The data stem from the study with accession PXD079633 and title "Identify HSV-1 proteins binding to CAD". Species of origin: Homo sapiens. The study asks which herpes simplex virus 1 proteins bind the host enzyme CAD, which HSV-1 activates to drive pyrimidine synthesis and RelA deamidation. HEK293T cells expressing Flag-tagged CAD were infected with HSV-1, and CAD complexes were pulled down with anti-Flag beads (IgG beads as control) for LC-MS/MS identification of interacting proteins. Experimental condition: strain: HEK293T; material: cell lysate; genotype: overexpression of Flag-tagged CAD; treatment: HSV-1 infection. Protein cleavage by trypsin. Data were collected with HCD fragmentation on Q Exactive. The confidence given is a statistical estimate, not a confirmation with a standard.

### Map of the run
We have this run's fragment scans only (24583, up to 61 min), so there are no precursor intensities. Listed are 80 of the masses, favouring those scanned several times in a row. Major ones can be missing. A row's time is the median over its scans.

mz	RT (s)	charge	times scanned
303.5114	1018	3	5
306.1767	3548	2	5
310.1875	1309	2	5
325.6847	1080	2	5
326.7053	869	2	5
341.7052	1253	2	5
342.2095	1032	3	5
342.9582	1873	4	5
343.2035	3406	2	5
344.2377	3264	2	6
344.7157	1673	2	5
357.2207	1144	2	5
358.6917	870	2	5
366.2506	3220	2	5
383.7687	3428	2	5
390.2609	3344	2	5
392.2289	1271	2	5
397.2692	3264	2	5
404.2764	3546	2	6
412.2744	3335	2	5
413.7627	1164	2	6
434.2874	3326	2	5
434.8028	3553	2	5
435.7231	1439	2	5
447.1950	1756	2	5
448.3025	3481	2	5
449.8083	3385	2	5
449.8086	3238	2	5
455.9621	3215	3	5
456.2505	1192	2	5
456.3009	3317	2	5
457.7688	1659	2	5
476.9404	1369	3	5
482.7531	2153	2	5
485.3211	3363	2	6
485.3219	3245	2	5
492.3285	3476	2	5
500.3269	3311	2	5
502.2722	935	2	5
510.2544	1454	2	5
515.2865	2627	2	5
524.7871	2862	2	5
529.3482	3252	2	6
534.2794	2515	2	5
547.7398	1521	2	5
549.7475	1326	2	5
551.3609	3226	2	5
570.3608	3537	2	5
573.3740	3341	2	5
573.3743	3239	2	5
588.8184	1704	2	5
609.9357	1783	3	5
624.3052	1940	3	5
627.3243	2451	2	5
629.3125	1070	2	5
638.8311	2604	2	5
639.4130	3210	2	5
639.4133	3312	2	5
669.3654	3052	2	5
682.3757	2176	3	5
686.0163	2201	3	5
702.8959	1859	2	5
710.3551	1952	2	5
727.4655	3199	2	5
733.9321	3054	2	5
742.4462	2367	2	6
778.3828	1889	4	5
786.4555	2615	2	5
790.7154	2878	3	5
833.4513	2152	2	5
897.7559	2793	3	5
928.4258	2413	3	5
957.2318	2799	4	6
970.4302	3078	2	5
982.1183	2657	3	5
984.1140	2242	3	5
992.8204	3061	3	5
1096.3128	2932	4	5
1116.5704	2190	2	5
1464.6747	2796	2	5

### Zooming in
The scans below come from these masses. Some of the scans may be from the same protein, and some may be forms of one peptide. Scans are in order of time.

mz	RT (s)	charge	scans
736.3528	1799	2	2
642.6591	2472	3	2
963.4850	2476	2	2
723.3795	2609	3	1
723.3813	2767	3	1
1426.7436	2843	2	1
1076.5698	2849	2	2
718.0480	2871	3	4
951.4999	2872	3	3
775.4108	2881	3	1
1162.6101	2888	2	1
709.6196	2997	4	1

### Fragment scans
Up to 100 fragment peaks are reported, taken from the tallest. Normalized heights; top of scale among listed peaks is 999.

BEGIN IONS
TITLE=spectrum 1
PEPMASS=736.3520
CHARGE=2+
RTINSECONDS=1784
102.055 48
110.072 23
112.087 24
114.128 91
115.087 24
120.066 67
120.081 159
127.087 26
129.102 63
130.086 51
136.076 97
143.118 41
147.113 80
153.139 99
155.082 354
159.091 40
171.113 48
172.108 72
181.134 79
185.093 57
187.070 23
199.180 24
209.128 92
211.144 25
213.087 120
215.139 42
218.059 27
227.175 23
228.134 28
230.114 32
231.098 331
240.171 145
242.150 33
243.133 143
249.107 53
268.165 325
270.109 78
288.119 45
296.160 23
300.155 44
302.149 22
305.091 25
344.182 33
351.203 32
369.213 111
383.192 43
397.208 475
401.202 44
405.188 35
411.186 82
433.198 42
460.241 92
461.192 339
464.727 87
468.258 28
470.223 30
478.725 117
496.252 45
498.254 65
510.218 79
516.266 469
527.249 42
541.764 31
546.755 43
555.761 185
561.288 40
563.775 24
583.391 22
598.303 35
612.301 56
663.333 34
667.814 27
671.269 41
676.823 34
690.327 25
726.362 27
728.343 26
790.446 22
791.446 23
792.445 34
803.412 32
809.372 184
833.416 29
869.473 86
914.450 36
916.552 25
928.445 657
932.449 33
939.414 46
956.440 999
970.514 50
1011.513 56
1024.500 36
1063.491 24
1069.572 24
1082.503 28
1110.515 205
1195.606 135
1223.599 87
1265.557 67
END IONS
Assignments: 120.066 y1; 249.107 y2; 516.266 y5; 663.333 y6; 1011.513 y10; 218.059 b2; 305.091 b3; 461.192 b4; 809.372 b8; 405.188 b8^2+; 956.440 b9; 478.725 b9^2+; 527.249 b10^2+; 1110.515 b11; 555.761 b11^2+; 1223.599 b12; 612.301 b12^2+; 676.823 b13^2+; 102.055 y1-H2O; 231.098 y2-H2O; 344.182 y3-H2O; 401.202 y4-H2O; 498.254 y5-H2O; 939.414 b9-NH3; 546.755 b11-H2O^2+; 667.814 b13-H2O^2+; 433.198 a4; 928.445 a9; 1195.606 a12; 127.087 int. PG-CO; 143.118 int. GL-CO; 155.082 int. PG; 171.113 int. GL; 215.139 int. LE-CO; 243.133 int. LE; 268.165 int. PGL; 300.155 int. GLE; 302.149 int. PGF; 397.208 int. PGLE; 496.252 int. PPPGF; 112.087 R-NH3 immonium; 120.081 F immonium
Candidates, best first:
1. C[+57.0215]GSRPPPGFPGLET (0.99)
Source protein: Multifunctional protein CAD (CAD, P27708)

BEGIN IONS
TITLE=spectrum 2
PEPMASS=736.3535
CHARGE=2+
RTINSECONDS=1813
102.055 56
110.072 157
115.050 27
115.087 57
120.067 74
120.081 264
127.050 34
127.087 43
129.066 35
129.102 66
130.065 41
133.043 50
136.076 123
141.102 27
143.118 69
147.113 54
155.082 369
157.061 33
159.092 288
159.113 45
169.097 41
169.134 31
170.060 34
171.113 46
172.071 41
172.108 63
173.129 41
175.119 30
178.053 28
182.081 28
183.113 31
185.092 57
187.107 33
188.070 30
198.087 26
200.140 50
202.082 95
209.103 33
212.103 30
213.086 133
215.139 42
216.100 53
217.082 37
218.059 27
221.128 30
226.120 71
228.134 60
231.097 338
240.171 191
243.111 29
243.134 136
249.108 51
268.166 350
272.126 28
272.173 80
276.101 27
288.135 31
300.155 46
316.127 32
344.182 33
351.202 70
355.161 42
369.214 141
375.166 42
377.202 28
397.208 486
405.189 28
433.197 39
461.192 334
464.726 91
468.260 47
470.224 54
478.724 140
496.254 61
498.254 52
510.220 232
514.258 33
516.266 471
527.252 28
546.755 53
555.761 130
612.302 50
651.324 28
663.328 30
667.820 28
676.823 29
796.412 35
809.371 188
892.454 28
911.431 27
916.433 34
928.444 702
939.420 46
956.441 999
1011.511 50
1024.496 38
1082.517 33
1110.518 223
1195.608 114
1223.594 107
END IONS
Same precursor as scan 1 and at about the same time. Shared peaks include scan 1's b12, b12^2+, b13^2+, y1, y2, y5, y6 and y10.
Assignments: 120.067 y1; 249.108 y2; 516.266 y5; 663.328 y6; 1011.511 y10; 218.059 b2; 461.192 b4; 809.371 b8; 405.189 b8^2+; 956.441 b9; 478.724 b9^2+; 527.252 b10^2+; 1110.518 b11; 555.761 b11^2+; 1223.594 b12; 612.302 b12^2+; 676.823 b13^2+; 102.055 y1-H2O; 231.097 y2-H2O; 344.182 y3-H2O; 498.254 y5-H2O; 939.420 b9-NH3; 546.755 b11-H2O^2+; 667.820 b13-H2O^2+; 133.043 a1; 433.197 a4; 928.444 a9; 1082.517 a11; 1195.608 a12; 268.166 int. PGL; 300.155 int. GLE; 397.208 int. PGLE; 496.254 int. PPPGF; 120.081 F immonium
Candidates, best first:
1. C[+57.0215]GSRPPPGFPGLET (0.99)
Source protein: Multifunctional protein CAD (CAD, P27708)

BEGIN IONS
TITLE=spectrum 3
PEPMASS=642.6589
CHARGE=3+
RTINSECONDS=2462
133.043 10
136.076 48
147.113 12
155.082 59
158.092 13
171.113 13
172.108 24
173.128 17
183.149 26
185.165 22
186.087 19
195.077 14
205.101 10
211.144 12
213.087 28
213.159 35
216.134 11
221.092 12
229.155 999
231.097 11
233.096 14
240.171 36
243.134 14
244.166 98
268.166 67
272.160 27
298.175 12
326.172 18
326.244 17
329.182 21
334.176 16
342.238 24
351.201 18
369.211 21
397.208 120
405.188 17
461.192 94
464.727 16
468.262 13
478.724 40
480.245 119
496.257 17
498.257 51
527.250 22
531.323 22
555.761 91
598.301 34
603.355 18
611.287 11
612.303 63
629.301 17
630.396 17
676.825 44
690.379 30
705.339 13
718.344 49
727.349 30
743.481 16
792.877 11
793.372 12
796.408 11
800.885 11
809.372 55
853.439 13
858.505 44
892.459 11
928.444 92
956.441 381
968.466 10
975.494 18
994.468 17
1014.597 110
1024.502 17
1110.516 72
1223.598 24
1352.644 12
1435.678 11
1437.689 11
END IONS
Relative to scan 2, the neutral mass is about 454.26 Da heavier. Shared peaks include scan 2's b9, b9^2+, b10^2+, b11, b11^2+, b12, b12^2+ and b13^2+.
Assignments: 229.155 y2; 342.238 y3; 461.192 b4; 231.097 b4^2+; 809.372 b8; 405.188 b8^2+; 956.441 b9; 478.724 b9^2+; 527.250 b10^2+; 1110.516 b11; 555.761 b11^2+; 1223.598 b12; 612.303 b12^2+; 1352.644 b13; 676.825 b13^2+; 727.349 b14^2+; 211.144 y2-H2O; 1435.678 b14-H2O; 718.344 b14-H2O^2+; 133.043 a1; 928.444 a9; 155.082 int. PG; 171.113 int. GL; 205.101 int. TM-CO; 233.096 int. TM; 243.134 int. LE; 268.166 int. PGL; 397.208 int. PGLE; 496.257 int. PPPGF; 498.257 int. PGLET; 629.301 int. PGLETM
Candidates, best first:
1. C[+57.0215]GSRPPPGFPGLETMLPL (0.99)
Source protein: Multifunctional protein CAD (CAD, P27708)

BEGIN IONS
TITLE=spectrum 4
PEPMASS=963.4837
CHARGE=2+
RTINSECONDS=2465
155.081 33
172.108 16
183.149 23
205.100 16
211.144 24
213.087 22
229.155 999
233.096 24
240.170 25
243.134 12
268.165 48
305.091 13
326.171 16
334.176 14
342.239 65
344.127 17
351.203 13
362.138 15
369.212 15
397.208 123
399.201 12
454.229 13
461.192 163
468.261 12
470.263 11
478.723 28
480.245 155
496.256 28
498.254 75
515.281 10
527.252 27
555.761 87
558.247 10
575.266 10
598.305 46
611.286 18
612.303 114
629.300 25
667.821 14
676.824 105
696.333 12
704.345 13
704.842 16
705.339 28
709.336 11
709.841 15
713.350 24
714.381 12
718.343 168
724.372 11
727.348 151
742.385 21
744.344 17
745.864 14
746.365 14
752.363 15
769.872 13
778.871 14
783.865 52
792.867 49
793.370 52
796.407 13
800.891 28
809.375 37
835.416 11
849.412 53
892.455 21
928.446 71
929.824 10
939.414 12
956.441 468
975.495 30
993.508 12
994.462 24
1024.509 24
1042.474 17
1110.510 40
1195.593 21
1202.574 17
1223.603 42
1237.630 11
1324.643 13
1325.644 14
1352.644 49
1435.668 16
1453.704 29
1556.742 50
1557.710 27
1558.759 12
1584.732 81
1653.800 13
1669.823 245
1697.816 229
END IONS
Same neutral mass as scan 3, in a different charge state and at about the same time. Shared peaks include that scan's b11^2+, b12, b12^2+, b13, b13^2+, b14^2+, y2 and y3.
Assignments: 229.155 y2; 342.239 y3; 305.091 b3; 461.192 b4; 558.247 b5; 809.375 b8; 956.441 b9; 478.723 b9^2+; 527.252 b10^2+; 1110.510 b11; 555.761 b11^2+; 1223.603 b12; 612.303 b12^2+; 1352.644 b13; 676.824 b13^2+; 727.348 b14^2+; 1584.732 b15; 792.867 b15^2+; 1697.816 b16; 849.412 b16^2+; 211.144 y2-H2O; 939.414 b9-NH3; 667.821 b13-H2O^2+; 1435.668 b14-H2O; 718.343 b14-H2O^2+; 783.865 b15-H2O^2+; 928.446 a9; 1324.643 a13; 1556.742 a15; 1669.823 a16; 155.081 int. PG; 205.100 int. TM-CO; 233.096 int. TM; 243.134 int. LE; 268.165 int. PGL; 344.127 int. ETM-H2O; 362.138 int. ETM; 397.208 int. PGLE; 399.201 int. PPGF; 496.256 int. PPPGF; 498.254 int. PGLET; 629.300 int. PGLETM; 793.370 b15^2+ isotope; 1325.644 a13 isotope
Candidates, best first:
1. C[+57.0215]GSRPPPGFPGLETMLPL (0.99)
Source protein: Multifunctional protein CAD (CAD, P27708)

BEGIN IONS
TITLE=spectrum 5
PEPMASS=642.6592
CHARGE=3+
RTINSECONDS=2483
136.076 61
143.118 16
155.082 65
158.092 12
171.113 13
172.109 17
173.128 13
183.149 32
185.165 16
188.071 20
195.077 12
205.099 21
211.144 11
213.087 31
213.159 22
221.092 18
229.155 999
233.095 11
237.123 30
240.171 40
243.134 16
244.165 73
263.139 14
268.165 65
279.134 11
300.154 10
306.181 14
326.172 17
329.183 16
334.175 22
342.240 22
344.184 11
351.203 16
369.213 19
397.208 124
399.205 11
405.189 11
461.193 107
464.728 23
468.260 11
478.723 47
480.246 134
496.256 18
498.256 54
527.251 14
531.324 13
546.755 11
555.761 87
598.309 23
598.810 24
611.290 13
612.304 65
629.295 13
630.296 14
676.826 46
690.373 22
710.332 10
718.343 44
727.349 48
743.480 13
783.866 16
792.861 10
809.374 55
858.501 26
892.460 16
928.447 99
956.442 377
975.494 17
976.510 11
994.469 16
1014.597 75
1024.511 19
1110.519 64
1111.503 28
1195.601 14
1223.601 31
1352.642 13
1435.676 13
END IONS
Same precursor as scan 3 and at about the same time. The peaks in common include scan 3's b11^2+, b12, b12^2+, b13, b13^2+, b14^2+, y2 and y3.
Assignments: 229.155 y2; 342.240 y3; 461.193 b4; 809.374 b8; 405.189 b8^2+; 956.442 b9; 478.723 b9^2+; 527.251 b10^2+; 1110.519 b11; 555.761 b11^2+; 1223.601 b12; 612.304 b12^2+; 1352.642 b13; 676.826 b13^2+; 727.349 b14^2+; 211.144 y2-H2O; 546.755 b11-H2O^2+; 1435.676 b14-H2O; 718.343 b14-H2O^2+; 783.866 b15-H2O^2+; 928.447 a9; 1195.601 a12; 143.118 int. GL-CO; 155.082 int. PG; 171.113 int. GL; 205.099 int. GF; 233.095 int. TM; 243.134 int. LE; 268.165 int. PGL; 300.154 int. GLE; 326.172 int. LET-H2O; 344.184 int. LET; 397.208 int. PGLE; 399.205 int. PPGF; 496.256 int. PPPGF; 498.256 int. PGLET; 629.295 int. PGLETM
Candidates, best first:
1. C[+57.0215]GSRPPPGFPGLETMLPL (0.99)
Source protein: Multifunctional protein CAD (CAD, P27708)

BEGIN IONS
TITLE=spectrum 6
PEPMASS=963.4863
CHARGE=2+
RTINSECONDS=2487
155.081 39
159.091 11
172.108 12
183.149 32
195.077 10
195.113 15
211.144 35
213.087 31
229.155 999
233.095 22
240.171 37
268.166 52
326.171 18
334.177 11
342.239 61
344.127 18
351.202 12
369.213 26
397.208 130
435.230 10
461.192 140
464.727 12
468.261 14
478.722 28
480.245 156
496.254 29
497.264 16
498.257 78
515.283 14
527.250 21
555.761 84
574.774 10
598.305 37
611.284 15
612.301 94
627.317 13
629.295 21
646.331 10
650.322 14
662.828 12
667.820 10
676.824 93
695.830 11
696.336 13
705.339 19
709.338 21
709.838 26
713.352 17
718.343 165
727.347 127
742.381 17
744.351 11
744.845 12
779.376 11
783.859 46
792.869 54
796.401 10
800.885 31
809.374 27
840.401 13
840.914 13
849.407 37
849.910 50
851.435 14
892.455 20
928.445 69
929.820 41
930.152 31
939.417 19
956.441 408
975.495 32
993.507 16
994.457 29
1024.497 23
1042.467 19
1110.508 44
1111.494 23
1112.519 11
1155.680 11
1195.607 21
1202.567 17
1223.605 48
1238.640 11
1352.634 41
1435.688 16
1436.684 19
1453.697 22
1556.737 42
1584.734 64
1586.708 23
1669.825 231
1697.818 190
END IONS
The same neutral mass as scan 5, in a different charge state and at about the same time. The peaks in common include that scan's b11^2+, b12, b12^2+, b13, b13^2+, b14^2+, y2 and y3.
Assignments: 229.155 y2; 342.239 y3; 461.192 b4; 809.374 b8; 956.441 b9; 478.722 b9^2+; 527.250 b10^2+; 1110.508 b11; 555.761 b11^2+; 1223.605 b12; 612.301 b12^2+; 1352.634 b13; 676.824 b13^2+; 1453.697 b14; 727.347 b14^2+; 1584.734 b15; 792.869 b15^2+; 1697.818 b16; 849.407 b16^2+; 211.144 y2-H2O; 939.417 b9-NH3; 667.820 b13-H2O^2+; 1435.688 b14-H2O; 718.343 b14-H2O^2+; 783.859 b15-H2O^2+; 840.401 b16-H2O^2+; 928.445 a9; 1195.607 a12; 1556.737 a15; 1669.825 a16; 155.081 int. PG; 195.113 int. PP; 233.095 int. TM; 268.166 int. PGL; 397.208 int. PGLE; 496.254 int. PPPGF; 498.257 int. PGLET; 629.295 int. PGLETM; 849.910 b16^2+ isotope; 1436.684 b14-H2O isotope
Candidates, best first:
1. C[+57.0215]GSRPPPGFPGLETMLPL (0.99)
Source protein: Multifunctional protein CAD (CAD, P27708)

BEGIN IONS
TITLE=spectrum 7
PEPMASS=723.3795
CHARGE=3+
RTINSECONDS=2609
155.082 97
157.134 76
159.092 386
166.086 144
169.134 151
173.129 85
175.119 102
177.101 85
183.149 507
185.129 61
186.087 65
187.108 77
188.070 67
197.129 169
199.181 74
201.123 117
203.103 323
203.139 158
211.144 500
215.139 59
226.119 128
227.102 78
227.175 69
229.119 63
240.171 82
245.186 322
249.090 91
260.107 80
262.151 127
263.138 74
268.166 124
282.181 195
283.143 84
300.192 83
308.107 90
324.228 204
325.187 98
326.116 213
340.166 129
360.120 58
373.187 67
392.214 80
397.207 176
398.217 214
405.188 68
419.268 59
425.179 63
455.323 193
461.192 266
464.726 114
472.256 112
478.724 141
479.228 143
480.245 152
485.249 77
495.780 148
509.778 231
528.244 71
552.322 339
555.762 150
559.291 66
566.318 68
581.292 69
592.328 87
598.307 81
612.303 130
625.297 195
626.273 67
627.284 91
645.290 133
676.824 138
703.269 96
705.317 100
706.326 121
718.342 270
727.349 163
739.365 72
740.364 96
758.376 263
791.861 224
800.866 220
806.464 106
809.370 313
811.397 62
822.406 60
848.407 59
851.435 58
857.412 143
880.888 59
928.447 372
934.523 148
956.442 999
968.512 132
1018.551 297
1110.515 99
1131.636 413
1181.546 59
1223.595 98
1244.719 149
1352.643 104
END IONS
Compared with scan 6, the neutral mass is about 242.16 Da heavier. The peaks in common include scan 6's b9^2+, b11, b11^2+, b12, b12^2+, b13, b13^2+ and b14^2+.
Assignments: 245.186 y2; 455.323 y4; 461.192 b4; 809.370 b8; 405.188 b8^2+; 956.442 b9; 478.724 b9^2+; 1110.515 b11; 555.762 b11^2+; 1223.595 b12; 612.303 b12^2+; 1352.643 b13; 676.824 b13^2+; 727.349 b14^2+; 800.866 b15^2+; 857.412 b16^2+; 227.175 y2-H2O; 718.342 b14-H2O^2+; 791.861 b15-H2O^2+; 848.407 b16-H2O^2+; 928.447 a9; 268.166 int. PGL; 324.228 int. LPL; 397.207 int. PGLE; 398.217 int. GSRP; 645.290 int. PGLETM[+15.9949]; 479.228 b9^2+ isotope
Candidates, best first:
1. C[+57.0215]GSRPPPGFPGLETM[+15.9949]LPLLL (0.99)
Source protein: Multifunctional protein CAD (CAD, P27708)

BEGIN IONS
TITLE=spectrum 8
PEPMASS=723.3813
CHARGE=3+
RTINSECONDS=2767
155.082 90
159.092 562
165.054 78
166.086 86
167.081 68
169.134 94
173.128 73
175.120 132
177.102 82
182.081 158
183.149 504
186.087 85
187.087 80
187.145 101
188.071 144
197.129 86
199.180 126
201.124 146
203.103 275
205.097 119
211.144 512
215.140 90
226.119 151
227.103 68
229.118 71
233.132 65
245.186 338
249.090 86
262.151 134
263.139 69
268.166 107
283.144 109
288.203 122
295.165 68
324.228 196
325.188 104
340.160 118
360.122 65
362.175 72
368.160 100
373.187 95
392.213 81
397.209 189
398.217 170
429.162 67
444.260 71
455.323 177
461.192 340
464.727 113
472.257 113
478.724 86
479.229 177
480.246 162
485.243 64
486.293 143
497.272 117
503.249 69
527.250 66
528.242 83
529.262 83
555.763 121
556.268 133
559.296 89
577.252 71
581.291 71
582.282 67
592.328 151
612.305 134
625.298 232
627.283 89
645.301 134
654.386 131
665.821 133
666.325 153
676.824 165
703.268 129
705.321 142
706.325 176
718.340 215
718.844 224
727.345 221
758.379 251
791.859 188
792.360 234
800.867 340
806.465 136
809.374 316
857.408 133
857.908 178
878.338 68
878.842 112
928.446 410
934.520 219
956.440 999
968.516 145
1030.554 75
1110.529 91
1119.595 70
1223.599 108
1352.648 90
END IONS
The same precursor as scan 7, but 3 min later. Recurring here: that scan's b12^2+, b13, b13^2+, b14^2+, b15^2+, b16^2+, y2 and y4.
Assignments: 245.186 y2; 455.323 y4; 461.192 b4; 809.374 b8; 956.440 b9; 478.724 b9^2+; 527.250 b10^2+; 555.763 b11^2+; 1223.599 b12; 612.305 b12^2+; 1352.648 b13; 676.824 b13^2+; 727.345 b14^2+; 800.867 b15^2+; 857.408 b16^2+; 718.340 b14-H2O^2+; 791.859 b15-H2O^2+; 928.446 a9; 268.166 int. PGL; 324.228 int. LPL; 362.175 int. TM[+15.9949]L; 397.209 int. PGLE; 398.217 int. GSRP; 556.268 b11^2+ isotope; 718.844 b14-H2O^2+ isotope; 792.360 b15-H2O^2+ isotope; 857.908 b16^2+ isotope
Candidates, best first:
1. C[+57.0215]GSRPPPGFPGLETM[+15.9949]LPLLL (0.99)
Source protein: Multifunctional protein CAD (CAD, P27708)

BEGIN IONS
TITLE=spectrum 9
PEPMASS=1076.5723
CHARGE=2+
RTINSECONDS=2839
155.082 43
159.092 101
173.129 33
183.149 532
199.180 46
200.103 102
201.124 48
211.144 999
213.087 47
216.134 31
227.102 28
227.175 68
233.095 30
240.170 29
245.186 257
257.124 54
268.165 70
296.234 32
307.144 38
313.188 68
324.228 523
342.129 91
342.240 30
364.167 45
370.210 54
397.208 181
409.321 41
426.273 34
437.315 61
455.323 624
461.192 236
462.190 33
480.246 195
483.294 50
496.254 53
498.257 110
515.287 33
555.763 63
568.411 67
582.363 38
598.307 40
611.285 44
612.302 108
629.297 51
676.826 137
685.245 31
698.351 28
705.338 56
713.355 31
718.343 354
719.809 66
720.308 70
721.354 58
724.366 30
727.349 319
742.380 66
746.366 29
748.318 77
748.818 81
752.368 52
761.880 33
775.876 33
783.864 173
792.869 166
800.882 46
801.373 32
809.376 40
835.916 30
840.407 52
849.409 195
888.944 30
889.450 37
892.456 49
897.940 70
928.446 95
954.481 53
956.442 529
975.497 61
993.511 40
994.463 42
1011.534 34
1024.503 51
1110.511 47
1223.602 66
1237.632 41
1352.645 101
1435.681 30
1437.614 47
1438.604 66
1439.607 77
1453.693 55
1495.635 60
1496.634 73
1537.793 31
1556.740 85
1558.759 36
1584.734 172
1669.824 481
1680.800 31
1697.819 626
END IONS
Compared with scan 7, the neutral mass is about 15.99 Da lighter. Shared peaks include scan 7's b11^2+, b12, b12^2+, b13, b13^2+, b14^2+, y2 and y4. Moved by the same mass, divided by the ion's charge: scan 7's b15^2+ to 792.869, b16^2+ to 849.409.
Assignments: 245.186 y2; 455.323 y4; 568.411 y5; 461.192 b4; 809.376 b8; 956.442 b9; 1110.511 b11; 555.763 b11^2+; 1223.602 b12; 612.302 b12^2+; 1352.645 b13; 676.826 b13^2+; 1453.693 b14; 727.349 b14^2+; 1584.734 b15; 792.869 b15^2+; 1697.819 b16; 849.409 b16^2+; 897.940 b17^2+; 954.481 b18^2+; 227.175 y2-H2O; 437.315 y4-H2O; 1435.681 b14-H2O; 718.343 b14-H2O^2+; 783.864 b15-H2O^2+; 1680.800 b16-NH3; 840.407 b16-H2O^2+; 928.446 a9; 1556.740 a15; 1669.824 a16; 155.082 int. PG; 183.149 int. LP-CO; 211.144 int. LP; 233.095 int. TM; 268.165 int. PGL; 324.228 int. LPL; 397.208 int. PGLE; 496.254 int. PPPGF; 498.257 int. PGLET; 629.297 int. PGLETM
Candidates, best first:
1. C[+57.0215]GSRPPPGFPGLETMLPLLL (0.99)
Source protein: Multifunctional protein CAD (CAD, P27708)

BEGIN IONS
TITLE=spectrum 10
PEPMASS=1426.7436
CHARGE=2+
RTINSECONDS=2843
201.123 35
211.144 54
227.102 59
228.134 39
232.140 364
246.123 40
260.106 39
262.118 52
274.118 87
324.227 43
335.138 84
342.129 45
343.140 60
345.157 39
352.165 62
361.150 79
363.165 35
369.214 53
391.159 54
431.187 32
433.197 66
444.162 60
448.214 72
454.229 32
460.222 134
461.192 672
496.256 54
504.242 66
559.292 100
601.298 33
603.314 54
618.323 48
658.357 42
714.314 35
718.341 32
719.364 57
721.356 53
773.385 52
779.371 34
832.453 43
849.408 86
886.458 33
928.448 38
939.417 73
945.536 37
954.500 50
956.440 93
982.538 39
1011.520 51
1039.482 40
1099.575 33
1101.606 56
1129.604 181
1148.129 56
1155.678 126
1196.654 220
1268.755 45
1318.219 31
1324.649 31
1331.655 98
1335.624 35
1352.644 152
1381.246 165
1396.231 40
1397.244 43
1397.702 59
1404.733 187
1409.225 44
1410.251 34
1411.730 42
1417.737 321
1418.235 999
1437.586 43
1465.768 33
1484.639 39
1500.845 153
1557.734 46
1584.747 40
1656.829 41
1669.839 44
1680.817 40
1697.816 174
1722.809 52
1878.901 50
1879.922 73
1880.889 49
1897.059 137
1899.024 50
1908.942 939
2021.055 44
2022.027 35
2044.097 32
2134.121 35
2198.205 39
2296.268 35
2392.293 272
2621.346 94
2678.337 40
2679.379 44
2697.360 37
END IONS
Relative to scan 9, the neutral mass is about 700.34 Da heavier. The peaks in common include that scan's b4, b9, b13, b15, b16 and b16^2+. Shifted by that mass: scan 9's y2 to 945.536 (y9 here), y4 to 1155.678 (y11 here), y5 to 1268.755 (y12 here).
Assignments: 232.140 y2; 448.214 y4; 618.323 y6; 719.364 y7; 832.453 y8; 945.536 y9; 1155.678 y11; 1268.755 y12; 1500.845 y14; 1897.059 y18; 2044.097 y19; 2198.205 y21; 1148.129 y22^2+; 2392.293 y23; 1196.654 y23^2+; 1318.219 y25^2+; 461.192 b4; 956.440 b9; 1352.644 b13; 1584.747 b15; 1697.816 b16; 849.408 b16^2+; 2021.055 b19; 2134.121 b20; 2621.346 b25; 2678.337 b26; 431.187 y4-NH3; 601.298 y6-NH3; 444.162 b4-NH3; 939.417 b9-NH3; 1335.624 b13-NH3; 718.341 b14-H2O^2+; 433.197 a4; 928.448 a9; 1324.649 a13; 1417.737 precursor-H2O^2+; 1418.235 precursor-NH3^2+; 211.144 int. LP; 324.227 int. LPL; 496.256 int. PPPGF
Candidates, best first:
1. C[+57.0215]GSRPPPGFPGLETMLPLLLTAVSEGR (0.99)
Source protein: Multifunctional protein CAD (CAD, P27708)

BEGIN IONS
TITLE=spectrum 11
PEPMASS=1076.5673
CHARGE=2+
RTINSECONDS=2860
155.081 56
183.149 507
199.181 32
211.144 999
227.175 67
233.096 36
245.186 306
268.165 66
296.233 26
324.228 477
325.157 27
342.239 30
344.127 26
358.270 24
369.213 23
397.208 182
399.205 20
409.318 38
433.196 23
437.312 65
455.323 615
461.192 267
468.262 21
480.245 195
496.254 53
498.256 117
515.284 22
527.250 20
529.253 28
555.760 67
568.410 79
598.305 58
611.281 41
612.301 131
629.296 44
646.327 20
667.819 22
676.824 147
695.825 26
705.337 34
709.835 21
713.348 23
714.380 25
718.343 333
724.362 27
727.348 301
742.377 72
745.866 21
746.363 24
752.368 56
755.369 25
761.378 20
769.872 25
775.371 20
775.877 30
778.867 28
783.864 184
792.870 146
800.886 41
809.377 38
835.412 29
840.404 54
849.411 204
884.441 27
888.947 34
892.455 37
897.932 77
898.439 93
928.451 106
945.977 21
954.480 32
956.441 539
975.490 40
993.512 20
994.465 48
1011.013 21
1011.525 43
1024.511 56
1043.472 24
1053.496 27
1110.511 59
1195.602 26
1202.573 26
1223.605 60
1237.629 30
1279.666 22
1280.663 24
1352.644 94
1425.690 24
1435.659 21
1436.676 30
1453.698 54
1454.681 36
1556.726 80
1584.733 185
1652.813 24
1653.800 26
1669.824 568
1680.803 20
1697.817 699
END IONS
The same precursor as scan 9 and at about the same time. Recurring here: scan 9's b15^2+, b16, b16^2+, b17^2+, b18^2+, y2, y4 and y5.
Assignments: 245.186 y2; 358.270 y3; 455.323 y4; 568.410 y5; 461.192 b4; 809.377 b8; 956.441 b9; 1053.496 b10; 527.250 b10^2+; 1110.511 b11; 555.760 b11^2+; 1223.605 b12; 612.301 b12^2+; 1352.644 b13; 676.824 b13^2+; 1453.698 b14; 727.348 b14^2+; 1584.733 b15; 792.870 b15^2+; 1697.817 b16; 849.411 b16^2+; 897.932 b17^2+; 954.480 b18^2+; 1011.013 b19^2+; 227.175 y2-H2O; 437.312 y4-H2O; 667.819 b13-H2O^2+; 1436.676 b14-NH3; 718.343 b14-H2O^2+; 783.864 b15-H2O^2+; 1680.803 b16-NH3; 840.404 b16-H2O^2+; 433.196 a4; 928.451 a9; 1195.602 a12; 1425.690 a14; 1556.726 a15; 1669.824 a16; 155.081 int. PG; 183.149 int. LP-CO; 211.144 int. LP; 233.096 int. TM; 268.165 int. PGL; 324.228 int. LPL; 397.208 int. PGLE; 399.205 int. PPGF; 496.254 int. PPPGF; 498.256 int. PGLET; 629.296 int. PGLETM; 898.439 b17^2+ isotope
Candidates, best first:
1. C[+57.0215]GSRPPPGFPGLETMLPLLL (0.99)
Source protein: Multifunctional protein CAD (CAD, P27708)

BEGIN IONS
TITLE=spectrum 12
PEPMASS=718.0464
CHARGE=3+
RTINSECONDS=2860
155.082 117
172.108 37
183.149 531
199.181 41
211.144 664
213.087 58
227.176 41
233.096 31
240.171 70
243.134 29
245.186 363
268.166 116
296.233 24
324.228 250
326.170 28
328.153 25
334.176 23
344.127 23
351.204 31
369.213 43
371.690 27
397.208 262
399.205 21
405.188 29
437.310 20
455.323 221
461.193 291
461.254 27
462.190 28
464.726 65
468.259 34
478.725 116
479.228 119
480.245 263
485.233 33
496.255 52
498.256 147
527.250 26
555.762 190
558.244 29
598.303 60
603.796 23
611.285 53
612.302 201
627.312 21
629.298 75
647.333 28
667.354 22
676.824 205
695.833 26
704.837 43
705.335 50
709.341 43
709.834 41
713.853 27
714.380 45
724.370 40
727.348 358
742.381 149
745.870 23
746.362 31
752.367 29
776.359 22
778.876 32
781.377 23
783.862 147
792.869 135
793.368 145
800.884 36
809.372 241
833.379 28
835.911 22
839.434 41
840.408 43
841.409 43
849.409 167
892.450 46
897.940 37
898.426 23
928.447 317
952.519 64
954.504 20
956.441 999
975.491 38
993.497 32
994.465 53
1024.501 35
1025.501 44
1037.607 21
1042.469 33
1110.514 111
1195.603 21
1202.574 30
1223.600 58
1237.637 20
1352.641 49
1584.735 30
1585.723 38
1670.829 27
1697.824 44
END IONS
The same neutral mass as scan 11, at another charge and at about the same time. The peaks in common include that scan's b14^2+, b15, b15^2+, b16, b16^2+, b17^2+, y2 and y4.
Assignments: 245.186 y2; 455.323 y4; 461.193 b4; 558.244 b5; 328.153 b6^2+; 809.372 b8; 405.188 b8^2+; 956.441 b9; 478.725 b9^2+; 527.250 b10^2+; 1110.514 b11; 555.762 b11^2+; 1223.600 b12; 612.302 b12^2+; 1352.641 b13; 676.824 b13^2+; 727.348 b14^2+; 1584.735 b15; 792.869 b15^2+; 1697.824 b16; 849.409 b16^2+; 897.940 b17^2+; 227.176 y2-H2O; 437.310 y4-H2O; 603.796 b12-NH3^2+; 783.862 b15-H2O^2+; 840.408 b16-H2O^2+; 781.377 a8; 928.447 a9; 1195.603 a12; 155.082 int. PG; 183.149 int. LP-CO; 211.144 int. LP; 233.096 int. TM; 243.134 int. LE; 268.166 int. PGL; 324.228 int. LPL; 397.208 int. PGLE; 399.205 int. PPGF; 496.255 int. PPPGF; 498.256 int. PGLET; 629.298 int. PGLETM; 479.228 b9^2+ isotope; 793.368 b15^2+ isotope
Candidates, best first:
1. C[+57.0215]GSRPPPGFPGLETMLPLLL (0.99)
Source protein: Multifunctional protein CAD (CAD, P27708)

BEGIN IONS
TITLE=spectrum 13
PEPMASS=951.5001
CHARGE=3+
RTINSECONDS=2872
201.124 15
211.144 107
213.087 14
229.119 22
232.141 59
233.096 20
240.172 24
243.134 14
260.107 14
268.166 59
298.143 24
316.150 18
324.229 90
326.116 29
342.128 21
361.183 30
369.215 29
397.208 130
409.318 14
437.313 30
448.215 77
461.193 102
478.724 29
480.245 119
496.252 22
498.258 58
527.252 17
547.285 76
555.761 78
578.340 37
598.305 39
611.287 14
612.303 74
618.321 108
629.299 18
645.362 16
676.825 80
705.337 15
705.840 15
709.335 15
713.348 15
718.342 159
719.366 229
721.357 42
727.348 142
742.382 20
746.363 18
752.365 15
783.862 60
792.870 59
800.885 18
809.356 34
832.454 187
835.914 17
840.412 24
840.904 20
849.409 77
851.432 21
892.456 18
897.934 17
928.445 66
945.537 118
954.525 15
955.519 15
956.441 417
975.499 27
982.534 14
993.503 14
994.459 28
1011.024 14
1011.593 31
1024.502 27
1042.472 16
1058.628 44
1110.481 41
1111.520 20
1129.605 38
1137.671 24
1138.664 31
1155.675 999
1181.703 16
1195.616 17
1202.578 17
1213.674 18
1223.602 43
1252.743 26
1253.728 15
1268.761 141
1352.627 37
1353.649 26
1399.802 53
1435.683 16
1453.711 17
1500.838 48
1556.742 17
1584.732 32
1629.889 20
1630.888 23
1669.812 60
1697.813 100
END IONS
Same neutral mass as scan 10, in a different charge state and at about the same time. The peaks in common include scan 10's y4, y6, y7, y8, y9, y11, y12 and y14.
Assignments: 232.141 y2; 361.183 y3; 448.215 y4; 547.285 y5; 618.321 y6; 719.366 y7; 832.454 y8; 945.537 y9; 1058.628 y10; 1155.675 y11; 578.340 y11^2+; 1268.761 y12; 1399.802 y13; 1500.838 y14; 1629.889 y15; 461.193 b4; 956.441 b9; 478.724 b9^2+; 527.252 b10^2+; 555.761 b11^2+; 1223.602 b12; 612.303 b12^2+; 676.825 b13^2+; 727.348 b14^2+; 1584.732 b15; 792.870 b15^2+; 1697.813 b16; 849.409 b16^2+; 897.934 b17^2+; 1011.024 b19^2+; 1137.671 y11-H2O; 1435.683 b14-H2O; 718.342 b14-H2O^2+; 783.862 b15-H2O^2+; 840.412 b16-H2O^2+; 840.904 b16-NH3^2+; 928.445 a9; 1556.742 a15; 1669.812 a16; 211.144 int. LP; 233.096 int. TM; 243.134 int. LE; 268.166 int. PGL; 316.150 int. VSE; 324.229 int. LPL; 397.208 int. PGLE; 437.313 int. LPLL; 498.258 int. PGLET; 629.299 int. PGLETM; 1630.888 y15 isotope
Candidates, best first:
1. C[+57.0215]GSRPPPGFPGLETMLPLLLTAVSEGR (0.99)
Source protein: Multifunctional protein CAD (CAD, P27708)

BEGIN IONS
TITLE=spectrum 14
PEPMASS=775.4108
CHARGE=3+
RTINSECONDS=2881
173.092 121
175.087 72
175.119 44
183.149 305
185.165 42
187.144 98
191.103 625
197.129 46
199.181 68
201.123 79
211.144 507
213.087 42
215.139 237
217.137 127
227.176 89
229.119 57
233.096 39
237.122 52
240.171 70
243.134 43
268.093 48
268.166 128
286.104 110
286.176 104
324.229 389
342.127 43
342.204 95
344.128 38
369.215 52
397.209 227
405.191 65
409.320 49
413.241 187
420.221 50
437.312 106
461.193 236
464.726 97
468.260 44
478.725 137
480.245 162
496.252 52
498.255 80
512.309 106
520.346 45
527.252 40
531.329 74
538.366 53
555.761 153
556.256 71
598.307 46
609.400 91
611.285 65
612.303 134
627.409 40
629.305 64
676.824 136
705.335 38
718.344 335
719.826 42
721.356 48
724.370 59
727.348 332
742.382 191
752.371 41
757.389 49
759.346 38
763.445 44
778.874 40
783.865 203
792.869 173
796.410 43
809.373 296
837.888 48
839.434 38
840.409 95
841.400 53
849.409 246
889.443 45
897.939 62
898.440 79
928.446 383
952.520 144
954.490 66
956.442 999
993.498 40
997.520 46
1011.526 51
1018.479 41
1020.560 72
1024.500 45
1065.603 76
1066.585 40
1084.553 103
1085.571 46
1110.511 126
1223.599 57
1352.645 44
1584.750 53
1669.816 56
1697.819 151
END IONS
Compared with scan 9, this peptide measures about 172.08 Da heavier. Recurring here: that scan's b12^2+, b13, b13^2+, b14^2+, b15^2+, b16, b16^2+ and b17^2+. Shifted by that mass: scan 9's y4 to 627.409 (y6 here).
Assignments: 191.103 y2; 627.409 y6; 461.193 b4; 809.373 b8; 405.191 b8^2+; 956.442 b9; 478.725 b9^2+; 527.252 b10^2+; 1110.511 b11; 555.761 b11^2+; 1223.599 b12; 612.303 b12^2+; 1352.645 b13; 676.824 b13^2+; 727.348 b14^2+; 792.869 b15^2+; 1697.819 b16; 849.409 b16^2+; 897.939 b17^2+; 173.092 y2-H2O; 286.176 y3-H2O; 609.400 y6-H2O; 718.344 b14-H2O^2+; 783.865 b15-H2O^2+; 840.409 b16-H2O^2+; 928.446 a9; 1669.816 a16; 183.149 int. LP-CO; 187.144 int. LT-CO; 197.129 int. LT-H2O; 199.181 int. LL-CO; 211.144 int. LP; 215.139 int. LT; 227.176 int. LL; 233.096 int. TM; 243.134 int. LE; 268.166 int. PGL; 324.229 int. LPL; 397.209 int. PGLE; 437.312 int. LPLL; 496.252 int. PPPGF; 498.255 int. PGLET; 898.440 b17^2+ isotope
Candidates, best first:
1. C[+57.0215]GSRPPPGFPGLETMLPLLLTA (0.99)
Source protein: Multifunctional protein CAD (CAD, P27708)

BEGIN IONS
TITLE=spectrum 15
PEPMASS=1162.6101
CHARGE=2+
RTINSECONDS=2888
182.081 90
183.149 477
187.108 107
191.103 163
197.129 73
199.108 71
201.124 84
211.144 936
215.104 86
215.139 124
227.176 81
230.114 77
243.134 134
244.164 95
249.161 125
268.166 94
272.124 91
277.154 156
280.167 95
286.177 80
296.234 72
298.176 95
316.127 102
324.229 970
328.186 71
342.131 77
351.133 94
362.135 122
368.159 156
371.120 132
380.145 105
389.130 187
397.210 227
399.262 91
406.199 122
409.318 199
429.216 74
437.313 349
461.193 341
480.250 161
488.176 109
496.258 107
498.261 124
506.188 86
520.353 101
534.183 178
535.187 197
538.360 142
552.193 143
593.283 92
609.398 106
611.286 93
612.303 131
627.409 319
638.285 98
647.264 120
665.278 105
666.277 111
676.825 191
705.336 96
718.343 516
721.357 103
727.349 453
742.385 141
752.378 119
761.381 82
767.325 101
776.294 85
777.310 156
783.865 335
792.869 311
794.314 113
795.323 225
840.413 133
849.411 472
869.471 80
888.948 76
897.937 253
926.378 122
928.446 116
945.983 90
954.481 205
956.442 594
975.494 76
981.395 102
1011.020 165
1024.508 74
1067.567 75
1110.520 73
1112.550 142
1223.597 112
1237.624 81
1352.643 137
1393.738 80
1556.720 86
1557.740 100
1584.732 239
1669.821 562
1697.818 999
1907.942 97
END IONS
The same neutral mass as scan 14, at another charge and at about the same time. Recurring here: that scan's b13^2+, b14^2+, b15^2+, b16, b16^2+, b17^2+, y2 and y6.
Assignments: 191.103 y2; 627.409 y6; 461.193 b4; 956.442 b9; 1110.520 b11; 1223.597 b12; 612.303 b12^2+; 1352.643 b13; 676.825 b13^2+; 727.349 b14^2+; 1584.732 b15; 792.869 b15^2+; 1697.818 b16; 849.411 b16^2+; 897.937 b17^2+; 1907.942 b18; 954.481 b18^2+; 1011.020 b19^2+; 1067.567 b20^2+; 286.177 y3-H2O; 399.262 y4-H2O; 609.398 y6-H2O; 718.343 b14-H2O^2+; 783.865 b15-H2O^2+; 840.413 b16-H2O^2+; 928.446 a9; 1669.821 a16; 268.166 int. PGL; 324.229 int. LPL; 397.210 int. PGLE; 437.313 int. LPLL; 496.258 int. PPPGF; 538.360 int. PLLLT
Candidates, best first:
1. C[+57.0215]GSRPPPGFPGLETMLPLLLTA (0.99)
Source protein: Multifunctional protein CAD (CAD, P27708)

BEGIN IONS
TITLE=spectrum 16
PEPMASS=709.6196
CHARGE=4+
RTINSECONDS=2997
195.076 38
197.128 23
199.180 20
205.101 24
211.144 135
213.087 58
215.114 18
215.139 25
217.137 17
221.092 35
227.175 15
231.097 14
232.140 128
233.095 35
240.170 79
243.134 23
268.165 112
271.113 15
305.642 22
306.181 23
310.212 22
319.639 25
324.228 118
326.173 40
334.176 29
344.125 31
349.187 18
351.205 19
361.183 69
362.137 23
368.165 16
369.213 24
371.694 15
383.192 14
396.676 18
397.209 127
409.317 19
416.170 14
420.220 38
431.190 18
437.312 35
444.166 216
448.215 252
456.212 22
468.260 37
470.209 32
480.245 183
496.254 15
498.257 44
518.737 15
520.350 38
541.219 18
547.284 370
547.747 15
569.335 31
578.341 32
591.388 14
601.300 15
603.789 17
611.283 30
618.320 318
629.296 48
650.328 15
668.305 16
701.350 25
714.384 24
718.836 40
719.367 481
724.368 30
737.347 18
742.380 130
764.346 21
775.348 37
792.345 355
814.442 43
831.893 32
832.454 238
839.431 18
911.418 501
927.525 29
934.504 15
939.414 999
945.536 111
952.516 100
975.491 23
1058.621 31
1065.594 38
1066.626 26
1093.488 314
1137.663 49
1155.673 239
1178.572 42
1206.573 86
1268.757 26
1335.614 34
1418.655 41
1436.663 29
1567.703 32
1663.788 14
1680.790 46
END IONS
Against scan 10, this peptide measures about 17.02 Da lighter. The peaks in common include that scan's y2, y4, y6, y7, y8, y9, y11 and y12. Shifted by that mass: that scan's b4 to 444.166, b9 to 939.414, b13 to 1335.614, b15 to 1567.703, b16 to 1680.790.
Assignments: 232.140 y2; 361.183 y3; 448.215 y4; 547.284 y5; 618.320 y6; 719.367 y7; 832.454 y8; 945.536 y9; 1058.621 y10; 1155.673 y11; 578.341 y11^2+; 1268.757 y12; 444.166 b4; 541.219 b5; 271.113 b5^2+; 319.639 b6^2+; 368.165 b7^2+; 792.345 b8; 396.676 b8^2+; 939.414 b9; 470.209 b9^2+; 518.737 b10^2+; 1093.488 b11; 1206.573 b12; 603.789 b12^2+; 1335.614 b13; 668.305 b13^2+; 1436.663 b14; 718.836 b14^2+; 1567.703 b15; 1680.790 b16; 215.114 y2-NH3; 431.190 y4-NH3; 814.442 y8-H2O; 927.525 y9-H2O; 1137.663 y11-H2O; 569.335 y11-H2O^2+; 1418.655 b14-H2O; 775.348 b15-H2O^2+; 831.893 b16-H2O^2+; 416.170 a4; 764.346 a8; 911.418 a9; 1178.572 a12; 197.128 int. LT-H2O; 199.180 int. LL-CO; 205.101 int. TM-CO; 211.144 int. LP; 213.087 int. ET-H2O; 215.139 int. LT; 227.175 int. LL; 231.097 int. ET; 233.095 int. TM; 243.134 int. LE; 268.165 int. PGL; 324.228 int. LPL; 344.125 int. ETM-H2O; 349.187 int. PPPG; 362.137 int. ETM; 397.209 int. PGLE; 437.312 int. LPLL; 496.254 int. PPPGF; 498.257 int. PGLET; 629.296 int. PGLETM
Candidates, best first:
1. C[+39.9949]GSRPPPGFPGLETMLPLLLTAVSEGR (0.70)
Source protein: Multifunctional protein CAD (CAD, P27708), if the peptide is right

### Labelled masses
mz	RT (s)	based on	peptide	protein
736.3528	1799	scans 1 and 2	C[+57.0215]GSRPPPGFPGLET	CAD
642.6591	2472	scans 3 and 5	C[+57.0215]GSRPPPGFPGLETMLPL	CAD
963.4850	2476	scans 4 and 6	C[+57.0215]GSRPPPGFPGLETMLPL	CAD
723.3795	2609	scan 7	C[+57.0215]GSRPPPGFPGLETM[+15.9949]LPLLL	CAD
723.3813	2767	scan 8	C[+57.0215]GSRPPPGFPGLETM[+15.9949]LPLLL	CAD
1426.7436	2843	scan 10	C[+57.0215]GSRPPPGFPGLETMLPLLLTAVSEGR	CAD
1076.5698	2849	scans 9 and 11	C[+57.0215]GSRPPPGFPGLETMLPLLL	CAD
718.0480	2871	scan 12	C[+57.0215]GSRPPPGFPGLETMLPLLL	CAD
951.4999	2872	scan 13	C[+57.0215]GSRPPPGFPGLETMLPLLLTAVSEGR	CAD
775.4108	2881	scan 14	C[+57.0215]GSRPPPGFPGLETMLPLLLTA	CAD
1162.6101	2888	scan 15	C[+57.0215]GSRPPPGFPGLETMLPLLLTA	CAD
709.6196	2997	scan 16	C[+39.9949]GSRPPPGFPGLETMLPLLLTAVSEGR (uncertain)	CAD, if the peptide is right

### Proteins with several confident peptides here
- Scans 1, 2, 3, 4, 5, 6, 7, 8, 9, 10, 11, 12, 13, 14 and 15: 5 peptides of Multifunctional protein CAD (CAD, P27708). These scans cover residues 1696-1722 of its 2225 residues. Scan 16 may belong here too.